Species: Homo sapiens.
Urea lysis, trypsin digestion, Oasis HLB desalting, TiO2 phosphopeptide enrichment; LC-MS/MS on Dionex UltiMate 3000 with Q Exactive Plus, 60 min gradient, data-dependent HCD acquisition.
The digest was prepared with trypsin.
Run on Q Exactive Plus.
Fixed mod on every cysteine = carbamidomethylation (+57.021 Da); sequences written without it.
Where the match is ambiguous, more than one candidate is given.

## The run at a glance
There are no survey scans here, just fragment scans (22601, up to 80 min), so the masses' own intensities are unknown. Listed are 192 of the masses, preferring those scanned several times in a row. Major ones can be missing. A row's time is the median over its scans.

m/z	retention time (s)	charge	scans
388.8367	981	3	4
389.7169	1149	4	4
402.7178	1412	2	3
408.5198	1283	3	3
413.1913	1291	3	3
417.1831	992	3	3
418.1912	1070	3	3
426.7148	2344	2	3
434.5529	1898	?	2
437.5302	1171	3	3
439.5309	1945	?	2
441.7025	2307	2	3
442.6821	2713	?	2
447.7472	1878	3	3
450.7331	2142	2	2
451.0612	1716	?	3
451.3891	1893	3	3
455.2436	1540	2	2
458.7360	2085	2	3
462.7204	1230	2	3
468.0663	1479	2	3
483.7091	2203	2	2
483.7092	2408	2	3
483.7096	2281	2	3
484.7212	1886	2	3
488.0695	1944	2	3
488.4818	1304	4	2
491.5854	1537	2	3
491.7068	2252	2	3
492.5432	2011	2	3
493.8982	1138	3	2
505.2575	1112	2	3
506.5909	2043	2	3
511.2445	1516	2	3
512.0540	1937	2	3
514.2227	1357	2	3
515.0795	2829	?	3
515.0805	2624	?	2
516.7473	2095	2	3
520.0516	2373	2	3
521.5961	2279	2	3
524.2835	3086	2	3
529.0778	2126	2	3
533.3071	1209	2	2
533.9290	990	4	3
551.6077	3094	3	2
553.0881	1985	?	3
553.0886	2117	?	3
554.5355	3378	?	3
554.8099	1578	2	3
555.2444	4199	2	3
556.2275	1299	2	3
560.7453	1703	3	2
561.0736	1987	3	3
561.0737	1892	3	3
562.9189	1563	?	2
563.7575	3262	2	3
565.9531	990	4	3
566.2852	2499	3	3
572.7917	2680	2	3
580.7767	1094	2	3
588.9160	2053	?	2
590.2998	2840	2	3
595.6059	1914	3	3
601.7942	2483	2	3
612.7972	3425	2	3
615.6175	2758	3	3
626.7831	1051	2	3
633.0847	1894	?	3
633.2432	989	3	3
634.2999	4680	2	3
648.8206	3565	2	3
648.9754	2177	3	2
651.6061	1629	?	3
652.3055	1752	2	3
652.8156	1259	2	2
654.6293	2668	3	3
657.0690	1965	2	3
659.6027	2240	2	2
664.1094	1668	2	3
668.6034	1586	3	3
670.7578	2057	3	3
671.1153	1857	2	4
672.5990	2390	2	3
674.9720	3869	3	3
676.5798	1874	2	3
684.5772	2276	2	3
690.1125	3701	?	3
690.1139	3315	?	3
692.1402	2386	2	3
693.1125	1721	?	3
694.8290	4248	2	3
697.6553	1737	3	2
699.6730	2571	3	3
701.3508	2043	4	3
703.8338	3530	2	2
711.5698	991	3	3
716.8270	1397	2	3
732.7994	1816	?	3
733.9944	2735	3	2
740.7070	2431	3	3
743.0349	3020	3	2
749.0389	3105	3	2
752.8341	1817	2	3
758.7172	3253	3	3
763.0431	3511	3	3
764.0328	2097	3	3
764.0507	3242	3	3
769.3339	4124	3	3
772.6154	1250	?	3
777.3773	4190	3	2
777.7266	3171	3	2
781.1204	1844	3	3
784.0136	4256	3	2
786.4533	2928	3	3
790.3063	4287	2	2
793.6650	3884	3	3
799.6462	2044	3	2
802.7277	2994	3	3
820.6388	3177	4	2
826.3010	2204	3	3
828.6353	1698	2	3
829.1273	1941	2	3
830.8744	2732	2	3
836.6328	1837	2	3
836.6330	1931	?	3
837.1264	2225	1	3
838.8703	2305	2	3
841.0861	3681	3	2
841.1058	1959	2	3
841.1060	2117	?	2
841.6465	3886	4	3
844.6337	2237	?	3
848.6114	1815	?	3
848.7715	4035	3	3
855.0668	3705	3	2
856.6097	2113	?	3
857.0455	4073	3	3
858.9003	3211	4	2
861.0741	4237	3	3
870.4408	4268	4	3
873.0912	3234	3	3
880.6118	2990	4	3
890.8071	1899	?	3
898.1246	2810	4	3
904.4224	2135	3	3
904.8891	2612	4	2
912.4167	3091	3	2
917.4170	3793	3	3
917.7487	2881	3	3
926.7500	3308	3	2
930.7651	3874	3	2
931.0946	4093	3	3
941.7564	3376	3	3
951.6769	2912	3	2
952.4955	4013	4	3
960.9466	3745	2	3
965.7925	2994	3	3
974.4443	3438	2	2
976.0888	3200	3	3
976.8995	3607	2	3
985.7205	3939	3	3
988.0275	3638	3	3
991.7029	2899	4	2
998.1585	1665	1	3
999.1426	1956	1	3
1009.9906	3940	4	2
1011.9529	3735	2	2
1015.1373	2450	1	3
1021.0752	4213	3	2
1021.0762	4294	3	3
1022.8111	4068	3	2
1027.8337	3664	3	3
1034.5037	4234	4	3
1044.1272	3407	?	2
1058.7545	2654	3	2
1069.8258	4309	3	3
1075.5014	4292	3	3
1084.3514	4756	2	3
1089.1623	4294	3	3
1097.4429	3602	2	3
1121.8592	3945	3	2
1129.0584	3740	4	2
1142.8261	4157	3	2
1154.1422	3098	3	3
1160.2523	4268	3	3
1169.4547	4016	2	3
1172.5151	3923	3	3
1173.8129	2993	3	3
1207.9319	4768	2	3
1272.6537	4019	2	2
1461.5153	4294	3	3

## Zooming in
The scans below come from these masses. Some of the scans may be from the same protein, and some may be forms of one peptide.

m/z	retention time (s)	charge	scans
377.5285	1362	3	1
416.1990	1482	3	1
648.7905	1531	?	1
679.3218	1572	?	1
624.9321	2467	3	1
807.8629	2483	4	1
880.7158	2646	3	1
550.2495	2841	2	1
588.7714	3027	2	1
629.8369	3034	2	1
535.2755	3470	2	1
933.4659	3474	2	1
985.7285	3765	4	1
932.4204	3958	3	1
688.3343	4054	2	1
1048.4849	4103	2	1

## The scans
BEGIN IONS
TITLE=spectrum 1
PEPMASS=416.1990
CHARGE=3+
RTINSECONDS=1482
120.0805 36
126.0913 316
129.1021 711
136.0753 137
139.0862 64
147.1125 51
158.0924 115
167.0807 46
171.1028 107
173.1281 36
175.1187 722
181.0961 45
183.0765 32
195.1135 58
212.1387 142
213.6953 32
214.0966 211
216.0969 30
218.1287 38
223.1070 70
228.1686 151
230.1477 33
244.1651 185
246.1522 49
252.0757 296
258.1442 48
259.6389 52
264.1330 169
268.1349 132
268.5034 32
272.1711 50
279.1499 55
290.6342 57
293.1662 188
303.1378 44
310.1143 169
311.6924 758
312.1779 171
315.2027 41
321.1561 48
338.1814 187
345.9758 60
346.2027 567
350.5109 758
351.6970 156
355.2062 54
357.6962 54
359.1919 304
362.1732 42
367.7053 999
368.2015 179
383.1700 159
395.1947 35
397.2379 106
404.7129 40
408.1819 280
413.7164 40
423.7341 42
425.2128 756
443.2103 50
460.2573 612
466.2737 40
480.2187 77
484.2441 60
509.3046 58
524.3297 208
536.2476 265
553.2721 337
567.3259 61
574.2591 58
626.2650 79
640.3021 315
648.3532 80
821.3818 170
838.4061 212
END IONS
Match: VKT[Phospho]PTSQSYR - more likely than not; else VKTPT[Phospho]SQSYR - less likely
The site of the modification is ambiguous.
Fragment annotation (first sequence):
425.2128: y3
175.1187: y1
553.2721: y4
640.3021: y5
408.1819: y3-NH3
536.2476: y4-NH3
838.4061: y7
338.1814: y2
821.3818: y7-NH3
228.1686: b2
136.0753: Y immonium
268.1349: y4-H2O^2
158.0924: y1-NH3
509.3046: b5-H3PO4
574.2591: y9^2
321.1561: y2-NH3
362.1732: y6-H2O^2

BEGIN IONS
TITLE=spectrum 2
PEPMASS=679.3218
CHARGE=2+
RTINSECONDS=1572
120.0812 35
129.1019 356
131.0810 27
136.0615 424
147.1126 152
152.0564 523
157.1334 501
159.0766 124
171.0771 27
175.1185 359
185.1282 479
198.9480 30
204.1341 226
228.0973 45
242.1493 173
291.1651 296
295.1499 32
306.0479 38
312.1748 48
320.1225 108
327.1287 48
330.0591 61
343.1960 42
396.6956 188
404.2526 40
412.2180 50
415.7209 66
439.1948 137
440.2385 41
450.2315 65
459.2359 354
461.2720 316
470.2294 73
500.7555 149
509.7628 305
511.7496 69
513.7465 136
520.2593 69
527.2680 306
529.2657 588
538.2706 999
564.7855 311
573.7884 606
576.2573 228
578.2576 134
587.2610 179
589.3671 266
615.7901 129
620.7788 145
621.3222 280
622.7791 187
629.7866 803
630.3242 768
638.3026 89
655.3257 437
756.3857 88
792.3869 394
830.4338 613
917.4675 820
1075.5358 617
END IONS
Match: LAGTSGS[Phospho]DKGLSGK - almost certain
Fragment annotation:
538.2706: y12-H3PO4^2
917.4675: y10-H3PO4
1075.5358: y12-H3PO4
830.4338: y9-H3PO4
573.7884: y13-H3PO4^2
157.1334: a2
185.1282: b2
129.1019: y1-H2O
459.2359: y10-H3PO4^2
461.2720: y5
509.7628: y11-H3PO4^2
291.1651: y3
589.3671: y6
204.1341: y2
622.7791: y13^2
587.2610: y12^2
242.1493: b3
147.1126: y1
578.2576: y12-H2O^2
159.0766: internal GT
415.7209: y9-H3PO4^2
412.2180: b5-H2O
343.1960: b4
404.2526: y4
131.0810: internal GT-CO

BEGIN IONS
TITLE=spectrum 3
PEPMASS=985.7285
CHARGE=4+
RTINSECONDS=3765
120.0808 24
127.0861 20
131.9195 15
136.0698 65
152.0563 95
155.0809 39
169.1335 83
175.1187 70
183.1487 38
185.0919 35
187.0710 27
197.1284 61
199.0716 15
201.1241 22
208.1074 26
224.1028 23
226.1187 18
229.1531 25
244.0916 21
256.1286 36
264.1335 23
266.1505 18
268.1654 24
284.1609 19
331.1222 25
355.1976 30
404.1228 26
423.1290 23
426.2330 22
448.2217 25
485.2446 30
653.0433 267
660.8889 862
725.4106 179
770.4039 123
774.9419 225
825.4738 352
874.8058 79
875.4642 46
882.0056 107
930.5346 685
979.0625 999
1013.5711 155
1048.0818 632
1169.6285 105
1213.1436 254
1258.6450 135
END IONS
Match: GPLSQNGSFGPSPVSGGECS[Phospho]PPLTVEPPVRPLSATLNR as its M+1 isotope - more likely than not; else GPLSQN[Deamidated]GS[Phospho]FGPSPVSGGECSPPLTVEPPVRPLSATLNR - less likely
Fragment annotation (first sequence):
979.0625: y18^2
660.8889: y12^2
930.5346: y17^2
825.4738: y15^2
653.0433: y18^3
774.9419: y14^2
725.4106: y13^2
1013.5711: y19-H3PO4^2
1258.6450: y24-H3PO4^2
882.0056: y16^2
169.1335: internal PV-CO
175.1187: y1
197.1284: internal PV
155.0809: b2
185.0919: internal PS
355.1976: b4
187.0710: internal GE
404.1228: internal GGEC
331.1222: internal SGGE
268.1654: b3
120.0808: F immonium
201.1241: internal LS
426.2330: internal PLSQ
244.0916: internal GGE
127.0861: a2
284.1609: internal SPV
266.1505: internal SPV-H2O

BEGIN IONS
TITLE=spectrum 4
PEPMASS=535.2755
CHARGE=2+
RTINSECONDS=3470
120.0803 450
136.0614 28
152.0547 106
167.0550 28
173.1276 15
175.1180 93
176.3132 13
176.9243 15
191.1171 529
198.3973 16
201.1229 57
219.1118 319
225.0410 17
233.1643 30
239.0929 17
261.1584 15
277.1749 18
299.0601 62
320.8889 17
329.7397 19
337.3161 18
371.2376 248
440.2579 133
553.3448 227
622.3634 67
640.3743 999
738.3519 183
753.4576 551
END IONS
Match: AFISLS[Phospho]PVR - almost certain
Fragment annotation:
640.3743: y6-H3PO4
753.4576: y7-H3PO4
191.1171: a2
120.0803: F immonium
219.1118: b2
371.2376: y3
553.3448: y5-H3PO4
738.3519: y6
440.2579: y4-H3PO4
175.1180: y1
201.1229: internal IS
233.1643: internal FI-CO
277.1749: y5-H3PO4^2
173.1276: internal IS-CO
261.1584: internal FI

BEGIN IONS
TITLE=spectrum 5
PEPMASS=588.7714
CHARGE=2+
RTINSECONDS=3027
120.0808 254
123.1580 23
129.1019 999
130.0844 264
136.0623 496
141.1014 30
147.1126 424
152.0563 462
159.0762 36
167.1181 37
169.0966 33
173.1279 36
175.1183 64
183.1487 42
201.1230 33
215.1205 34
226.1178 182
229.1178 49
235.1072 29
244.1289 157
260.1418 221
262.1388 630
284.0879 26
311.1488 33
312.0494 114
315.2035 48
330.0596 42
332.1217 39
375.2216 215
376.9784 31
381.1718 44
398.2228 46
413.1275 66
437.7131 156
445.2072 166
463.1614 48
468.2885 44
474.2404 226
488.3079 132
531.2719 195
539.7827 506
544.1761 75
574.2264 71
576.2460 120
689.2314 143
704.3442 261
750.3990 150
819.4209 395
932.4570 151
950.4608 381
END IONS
Match: KMS[Phospho]FDIIDK - almost certain
Fragment annotation:
129.1019: y1-H2O
262.1388: y2
539.7827: parent-H3PO4^2
147.1126: y1
819.4209: y7-H3PO4
950.4608: y8-H3PO4
130.0844: y1-NH3
704.3442: b6-H3PO4
120.0808: F immonium
260.1418: b2
375.2216: y3
244.1289: y2-H2O
932.4570: b8-H3PO4
750.3990: y6
689.2314: b5
488.3079: y4
229.1178: internal DI
201.1230: internal DI-CO

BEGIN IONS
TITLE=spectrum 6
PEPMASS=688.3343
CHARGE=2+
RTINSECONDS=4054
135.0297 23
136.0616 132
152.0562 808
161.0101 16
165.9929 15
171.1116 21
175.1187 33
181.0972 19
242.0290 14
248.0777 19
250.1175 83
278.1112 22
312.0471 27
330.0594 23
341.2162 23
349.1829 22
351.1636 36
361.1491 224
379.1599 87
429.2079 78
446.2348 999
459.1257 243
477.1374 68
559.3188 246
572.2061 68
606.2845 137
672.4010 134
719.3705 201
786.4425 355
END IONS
Match: [Gln->pyro-Glu]-QS[Phospho]PTLNLLPSSR - highly likely
Fragment annotation:
446.2348: y4
786.4425: y7
559.3188: y5
459.1257: b4-H2O
719.3705: b7-H3PO4
606.2845: b6-H3PO4
672.4010: y6
379.1599: b4-H3PO4
429.2079: y4-NH3
572.2061: b5-H2O
477.1374: b4
175.1187: y1
341.2162: internal LNL
349.1829: y3
278.1112: b3-H3PO4

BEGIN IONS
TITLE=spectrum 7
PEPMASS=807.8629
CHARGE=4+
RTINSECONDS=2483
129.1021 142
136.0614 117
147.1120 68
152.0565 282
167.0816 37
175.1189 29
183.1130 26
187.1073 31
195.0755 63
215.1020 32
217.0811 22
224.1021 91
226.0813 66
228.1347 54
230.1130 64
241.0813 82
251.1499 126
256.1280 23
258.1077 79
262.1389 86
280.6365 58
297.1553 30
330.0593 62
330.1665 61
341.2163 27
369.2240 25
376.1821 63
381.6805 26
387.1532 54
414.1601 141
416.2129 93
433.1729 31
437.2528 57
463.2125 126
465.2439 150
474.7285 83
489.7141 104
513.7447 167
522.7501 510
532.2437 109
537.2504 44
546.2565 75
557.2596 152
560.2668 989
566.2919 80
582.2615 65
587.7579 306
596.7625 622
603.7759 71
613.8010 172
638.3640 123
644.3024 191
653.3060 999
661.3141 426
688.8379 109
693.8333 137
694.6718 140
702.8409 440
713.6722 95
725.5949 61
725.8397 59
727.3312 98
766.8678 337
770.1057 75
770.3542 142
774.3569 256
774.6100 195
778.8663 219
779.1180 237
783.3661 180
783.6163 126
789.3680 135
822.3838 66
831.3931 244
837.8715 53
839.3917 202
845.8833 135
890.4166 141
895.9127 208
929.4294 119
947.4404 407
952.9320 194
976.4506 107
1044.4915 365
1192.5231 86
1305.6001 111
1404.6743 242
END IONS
Match: VDLHTSGEHSELVQEENLS[Phospho]PGTQTPSNDK - almost certain
Fragment annotation:
653.3060: b12^2
560.2668: y5
596.7625: b11^2
522.7501: y10^2
702.8409: b13^2
661.3141: y6
947.4404: y9
1044.4915: y10
766.8678: b14^2
587.7579: b11-H2O^2
831.3931: b15^2
1404.6743: b13
895.9127: b16^2
839.3917: b8
952.9320: b17^2
644.3024: b12-H2O^2
783.3661: parent-H3PO4^4
613.8010: y12-H3PO4^2
513.7447: y10-H2O^2
557.2596: y11-H3PO4^2
465.2439: b4
129.1021: y1-H2O
890.4166: y8
414.1601: internal PSND
693.8333: b13-H2O^2
789.3680: y7
251.1499: internal LH
783.6163: parent-H3PO4^4 13C
463.2125: y4
929.4294: y9-H2O
1305.6001: b12
532.2437: b10^2
976.4506: b9
262.1389: y2
1192.5231: b11
566.2919: b5
258.1077: internal QE
147.1120: y1
822.3838: b15-H2O^2
230.1130: internal TQ
376.1821: y3
330.1665: internal SEL
280.6365: y5^2
437.2528: a4
387.1532: internal QEE
228.1347: internal VQ
215.1020: b2
187.1073: a2
341.2163: internal LVQ
256.1280: internal PGT
217.0811: internal SE

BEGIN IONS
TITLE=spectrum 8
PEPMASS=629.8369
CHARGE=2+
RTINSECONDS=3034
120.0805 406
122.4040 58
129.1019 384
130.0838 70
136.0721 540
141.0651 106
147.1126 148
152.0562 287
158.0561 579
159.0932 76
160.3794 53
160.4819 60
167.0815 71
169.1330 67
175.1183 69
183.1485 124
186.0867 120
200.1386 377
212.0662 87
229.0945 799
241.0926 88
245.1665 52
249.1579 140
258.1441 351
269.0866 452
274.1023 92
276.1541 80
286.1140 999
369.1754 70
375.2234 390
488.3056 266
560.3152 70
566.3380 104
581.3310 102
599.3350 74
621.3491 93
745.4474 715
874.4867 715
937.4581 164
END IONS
Match: [Carbamyl]-NAGVEGSLIVEK - highly likely
Fragment annotation:
286.1140: b3
229.0945: b2
745.4474: y7
874.4867: y8
158.0561: b1
269.0866: b3-NH3
375.2234: y3
129.1019: y1-H2O
258.1441: y2-H2O
488.3056: y4
147.1126: y1
274.1023: internal EGS
212.0662: b2-NH3
276.1541: y2
130.0838: y1-NH3

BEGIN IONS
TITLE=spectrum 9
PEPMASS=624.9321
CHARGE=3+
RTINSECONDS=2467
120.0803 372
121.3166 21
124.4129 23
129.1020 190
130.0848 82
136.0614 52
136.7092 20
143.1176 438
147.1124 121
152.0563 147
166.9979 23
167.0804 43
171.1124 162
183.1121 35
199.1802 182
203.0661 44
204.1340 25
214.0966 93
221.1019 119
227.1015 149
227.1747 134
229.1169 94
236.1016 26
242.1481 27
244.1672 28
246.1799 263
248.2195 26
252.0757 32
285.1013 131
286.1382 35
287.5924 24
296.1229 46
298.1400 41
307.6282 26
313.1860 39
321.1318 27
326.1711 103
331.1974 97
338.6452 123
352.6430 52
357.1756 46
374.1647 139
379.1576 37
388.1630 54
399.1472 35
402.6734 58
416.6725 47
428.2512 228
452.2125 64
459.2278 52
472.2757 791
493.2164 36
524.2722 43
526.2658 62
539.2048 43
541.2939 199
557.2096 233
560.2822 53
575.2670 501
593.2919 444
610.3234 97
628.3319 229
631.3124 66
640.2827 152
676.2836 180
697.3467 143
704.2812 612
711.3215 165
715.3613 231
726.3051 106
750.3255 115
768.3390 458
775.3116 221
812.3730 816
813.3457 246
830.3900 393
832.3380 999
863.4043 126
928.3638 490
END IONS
Match: M[Oxidation]HGGTGFAGIDSSS[Phospho]PEVK - highly likely
Fragment annotation:
832.3380: b9
472.2757: y4
704.2812: b7
928.3638: y8
768.3390: b9-CH4SO
143.1176: internal GI-CO
830.3900: y8-H3PO4
120.0803: F immonium
246.1799: y2
813.3457: y7
557.2096: b6
715.3613: y7-H3PO4
628.3319: y6-H3PO4
775.3116: b8
541.2939: y5-H3PO4
129.1020: y1-H2O
676.2836: a7
711.3215: b8-CH4SO
171.1124: internal GI
640.2827: b7-CH4SO
227.1015: internal PE
285.1013: b2
147.1124: y1
221.1019: b2-CH4SO
726.3051: y6
326.1711: internal PEV
229.1169: internal ID
130.0848: y1-NH3
388.1630: b8^2
352.6430: b7^2
416.6725: b9^2
357.1756: internal AGID
203.0661: internal DS
539.2048: b6-H2O
379.1576: b8-H2O^2
493.2164: b6-CH4SO
399.1472: b4
286.1382: internal GID
242.1481: internal AGI

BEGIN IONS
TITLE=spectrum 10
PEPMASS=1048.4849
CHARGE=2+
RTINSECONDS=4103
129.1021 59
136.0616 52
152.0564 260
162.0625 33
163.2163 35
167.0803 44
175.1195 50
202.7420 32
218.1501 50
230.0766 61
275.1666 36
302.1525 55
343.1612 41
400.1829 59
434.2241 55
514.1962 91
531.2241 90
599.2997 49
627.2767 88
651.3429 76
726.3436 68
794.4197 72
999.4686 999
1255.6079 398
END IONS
Match: DNLGMLVWS[Phospho]PNQNLSEAK - highly likely; else DNLGMLVWSPNQNLS[Phospho]EAK - less likely
The site of the modification is ambiguous.
Fragment annotation (first sequence):
1255.6079: y11-H3PO4
514.1962: b5-NH3
531.2241: b5
627.2767: b6-NH3
726.3436: b7-NH3
230.0766: b2
129.1021: y1-H2O
400.1829: b4
434.2241: y4
302.1525: internal LGM
218.1501: y2
343.1612: b3

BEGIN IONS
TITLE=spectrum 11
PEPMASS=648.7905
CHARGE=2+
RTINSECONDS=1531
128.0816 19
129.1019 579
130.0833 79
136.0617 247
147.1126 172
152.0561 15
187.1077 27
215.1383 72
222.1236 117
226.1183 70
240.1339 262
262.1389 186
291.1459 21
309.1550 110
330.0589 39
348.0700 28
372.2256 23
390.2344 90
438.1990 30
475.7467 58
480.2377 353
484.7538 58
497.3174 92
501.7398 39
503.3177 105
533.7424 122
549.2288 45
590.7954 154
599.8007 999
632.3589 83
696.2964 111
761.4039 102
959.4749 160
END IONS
Match: [Gln->pyro-Glu]-QKS[Phospho]EEELKDK - almost certain
Fragment annotation:
599.8007: parent-H3PO4^2
129.1019: y1-H2O
480.2377: y8-H3PO4^2
240.1339: b2
262.1389: y2
147.1126: y1
959.4749: y8-H3PO4
222.1236: b2-H2O
309.1550: b3-H3PO4
503.3177: y4
761.4039: y6
390.2344: y3
632.3589: y5
438.1990: b4-H3PO4
372.2256: y3-H2O

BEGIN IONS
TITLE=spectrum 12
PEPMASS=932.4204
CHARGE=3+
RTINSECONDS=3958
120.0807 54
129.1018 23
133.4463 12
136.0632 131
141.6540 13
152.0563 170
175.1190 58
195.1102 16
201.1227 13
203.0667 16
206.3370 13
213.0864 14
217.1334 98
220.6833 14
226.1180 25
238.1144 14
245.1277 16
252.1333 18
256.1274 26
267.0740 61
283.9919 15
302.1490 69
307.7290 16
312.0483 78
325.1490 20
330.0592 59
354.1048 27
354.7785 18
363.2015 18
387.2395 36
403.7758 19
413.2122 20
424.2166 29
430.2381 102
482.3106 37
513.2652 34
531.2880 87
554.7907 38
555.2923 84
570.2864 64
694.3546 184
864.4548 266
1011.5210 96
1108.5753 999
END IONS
Match: S[Phospho]VSSVAGMGM[Oxidation]DPSTAGGVPFGLYTPASR - about even; else S[Phospho]VSSVAGM[Oxidation]GMDPSTAGGVPFGLYTPASR - less likely; else SVS[Phospho]SVAGM[Oxidation]GMDPSTAGGVPFGLYTPASR - less likely
The site of the modification is ambiguous.
Fragment annotation (first sequence):
1108.5753: y10
864.4548: y8
694.3546: y6
430.2381: y4
1011.5210: y9
531.2880: y5
302.1490: internal PFG
570.2864: b7-H3PO4
267.0740: b2
175.1190: y1
120.0807: F immonium
554.7907: y10^2
513.2652: b6-H3PO4
424.2166: y8-NH3^2
354.1048: b3
256.1274: b3-H3PO4
413.2122: y4-NH3
245.1277: y2-NH3
213.0864: internal DP

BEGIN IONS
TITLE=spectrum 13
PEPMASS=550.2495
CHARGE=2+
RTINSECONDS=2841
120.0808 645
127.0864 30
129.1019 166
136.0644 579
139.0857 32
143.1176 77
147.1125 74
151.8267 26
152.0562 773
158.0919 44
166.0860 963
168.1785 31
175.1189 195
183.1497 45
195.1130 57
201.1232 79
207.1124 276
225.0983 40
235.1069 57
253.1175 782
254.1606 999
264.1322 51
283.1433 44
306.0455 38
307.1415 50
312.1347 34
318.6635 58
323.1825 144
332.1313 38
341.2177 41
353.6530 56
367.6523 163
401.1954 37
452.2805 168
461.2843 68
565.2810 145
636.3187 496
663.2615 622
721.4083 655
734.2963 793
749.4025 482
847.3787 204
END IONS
Match: RPS[Phospho]QNAISF - almost certain
Fragment annotation:
254.1606: b2
166.0860: y1
734.2963: b6
253.1175: y2
120.0808: F immonium
663.2615: b5
636.3187: b6-H3PO4
749.4025: b7-H3PO4
847.3787: b7
367.6523: b6^2
565.2810: b5-H3PO4
323.1825: b3-H3PO4
201.1232: internal IS
318.6635: b6-H3PO4^2
235.1069: y2-H2O
283.1433: b5-H3PO4^2
332.1313: b5^2

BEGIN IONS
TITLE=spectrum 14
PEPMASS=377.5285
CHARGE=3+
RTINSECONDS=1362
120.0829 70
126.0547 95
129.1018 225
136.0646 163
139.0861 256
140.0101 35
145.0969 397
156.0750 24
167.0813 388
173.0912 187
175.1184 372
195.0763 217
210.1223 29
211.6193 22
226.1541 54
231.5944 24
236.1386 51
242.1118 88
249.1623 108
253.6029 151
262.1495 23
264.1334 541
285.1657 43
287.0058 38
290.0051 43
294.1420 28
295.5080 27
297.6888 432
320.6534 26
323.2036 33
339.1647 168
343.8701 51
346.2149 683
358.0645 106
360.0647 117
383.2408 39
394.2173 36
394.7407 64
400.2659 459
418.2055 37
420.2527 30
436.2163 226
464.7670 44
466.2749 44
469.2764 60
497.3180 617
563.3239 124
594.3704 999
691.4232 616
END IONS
Match: unassigned

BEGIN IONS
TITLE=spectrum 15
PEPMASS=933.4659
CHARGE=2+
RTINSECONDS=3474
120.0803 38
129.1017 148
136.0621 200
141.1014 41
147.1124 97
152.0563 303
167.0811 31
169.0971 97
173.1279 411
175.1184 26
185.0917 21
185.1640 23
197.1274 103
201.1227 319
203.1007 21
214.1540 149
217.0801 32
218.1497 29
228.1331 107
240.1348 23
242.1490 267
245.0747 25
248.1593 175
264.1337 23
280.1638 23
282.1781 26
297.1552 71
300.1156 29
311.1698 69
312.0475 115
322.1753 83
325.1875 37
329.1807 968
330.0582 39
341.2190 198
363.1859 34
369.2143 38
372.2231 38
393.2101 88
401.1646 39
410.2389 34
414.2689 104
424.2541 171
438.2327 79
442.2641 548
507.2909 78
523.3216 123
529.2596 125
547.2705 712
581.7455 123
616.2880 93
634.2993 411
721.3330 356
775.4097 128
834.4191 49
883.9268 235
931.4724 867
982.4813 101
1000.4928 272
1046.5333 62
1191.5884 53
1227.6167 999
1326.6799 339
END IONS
Match: TVQLVGGLS[Phospho]PLSSPSDTK - almost certain
Fragment annotation:
1227.6167: y13-H3PO4
329.1807: b3
931.4724: y9
547.2705: y5
442.2641: b4
634.2993: y6
173.1279: a2
721.3330: y7
1326.6799: y14-H3PO4
201.1227: b2
1000.4928: y10-H3PO4
242.1490: internal QL
341.2190: internal VQL
248.1593: y2
424.2541: b4-H2O
214.1540: internal QL-CO
129.1017: y1-H2O
529.2596: y5-H2O
523.3216: b5-H2O
228.1331: internal VQ
414.2689: a4
147.1124: y1
616.2880: y6-H2O
311.1698: b3-H2O
834.4191: y8
401.1646: internal PSDT
363.1859: y3
217.0801: internal DT
167.0811: internal SP-H2O
300.1156: internal PSD
185.0917: internal SP

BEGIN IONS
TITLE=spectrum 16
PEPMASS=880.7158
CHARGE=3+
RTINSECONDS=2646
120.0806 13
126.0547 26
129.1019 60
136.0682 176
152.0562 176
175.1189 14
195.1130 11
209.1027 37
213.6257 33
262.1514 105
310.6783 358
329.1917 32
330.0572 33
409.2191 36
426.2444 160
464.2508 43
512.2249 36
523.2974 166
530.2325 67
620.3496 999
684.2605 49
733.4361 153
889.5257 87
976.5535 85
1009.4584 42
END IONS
Match: HAASYSSDSENQGS[Phospho]YSGVIPPPPGR - less likely; else HAASYSS[Phospho]DSENQGSYSGVIPPPPGR - less likely; else HAASYS[Phospho]SDSENQGSYSGVIPPPPGR - less likely; else HAASYSSDS[Phospho]ENQGSYSGVIPPPPGR - less likely
The site of the modification is ambiguous.
Fragment annotation (first sequence):
620.3496: y6
310.6783: y6^2
523.2974: y5
426.2444: y4
733.4361: y7
262.1514: y5^2
889.5257: y9
976.5535: y10
530.2325: b5
209.1027: b2
409.2191: y4-NH3
512.2249: b5-H2O
213.6257: y4^2
329.1917: y3
175.1189: y1
195.1130: internal PP

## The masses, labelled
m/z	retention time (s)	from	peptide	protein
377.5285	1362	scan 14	unassigned	-
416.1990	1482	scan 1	VKT[Phospho]PTSQSYR (site uncertain)	ZNF281
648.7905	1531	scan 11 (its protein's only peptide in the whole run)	[Gln->pyro-Glu]-QKS[Phospho]EEELKDK	KNSTRN (rests on one peptide)
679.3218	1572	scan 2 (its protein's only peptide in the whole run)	LAGTSGS[Phospho]DKGLSGK	THYN1 (rests on one peptide)
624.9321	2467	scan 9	M[Oxidation]HGGTGFAGIDSSS[Phospho]PEVK	PCBP1
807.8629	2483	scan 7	VDLHTSGEHSELVQEENLS[Phospho]PGTQTPSNDK	ZNF281
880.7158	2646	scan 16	HAASYSSDSENQGS[Phospho]YSGVIPPPPGR (site uncertain)	REPS1
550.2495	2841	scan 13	RPS[Phospho]QNAISF	OSBPL11
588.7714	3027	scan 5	KMS[Phospho]FDIIDK	SUGP2
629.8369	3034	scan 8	[Carbamyl]-NAGVEGSLIVEK	HSPD1
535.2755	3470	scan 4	AFISLS[Phospho]PVR	UBN2
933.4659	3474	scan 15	TVQLVGGLS[Phospho]PLSSPSDTK	ACIN1
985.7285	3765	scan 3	GPLSQNGSFGPSPVSGGECS[Phospho]PPLTVEPPVRPLSATLNR as its M+1 isotope (modification uncertain)	MIA3
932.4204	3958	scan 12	S[Phospho]VSSVAGMGM[Oxidation]DPSTAGGVPFGLYTPASR (site uncertain)	ZNRF1
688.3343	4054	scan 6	[Gln->pyro-Glu]-QS[Phospho]PTLNLLPSSR	UBN2
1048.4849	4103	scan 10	DNLGMLVWS[Phospho]PNQNLSEAK (site uncertain)	RCOR1

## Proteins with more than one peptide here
- Scans 1 and 7: 2 peptides of Zinc finger protein 281 (ZNF281, Q9Y2X9). These scans cover residues 633-661 and 886-895 of its 895 residues.
- Scans 4 and 6: 2 peptides of Ubinuclein-2 (UBN2, Q6ZU65). These scans cover residues 8-16 and 1122-1133 of its 1347 residues.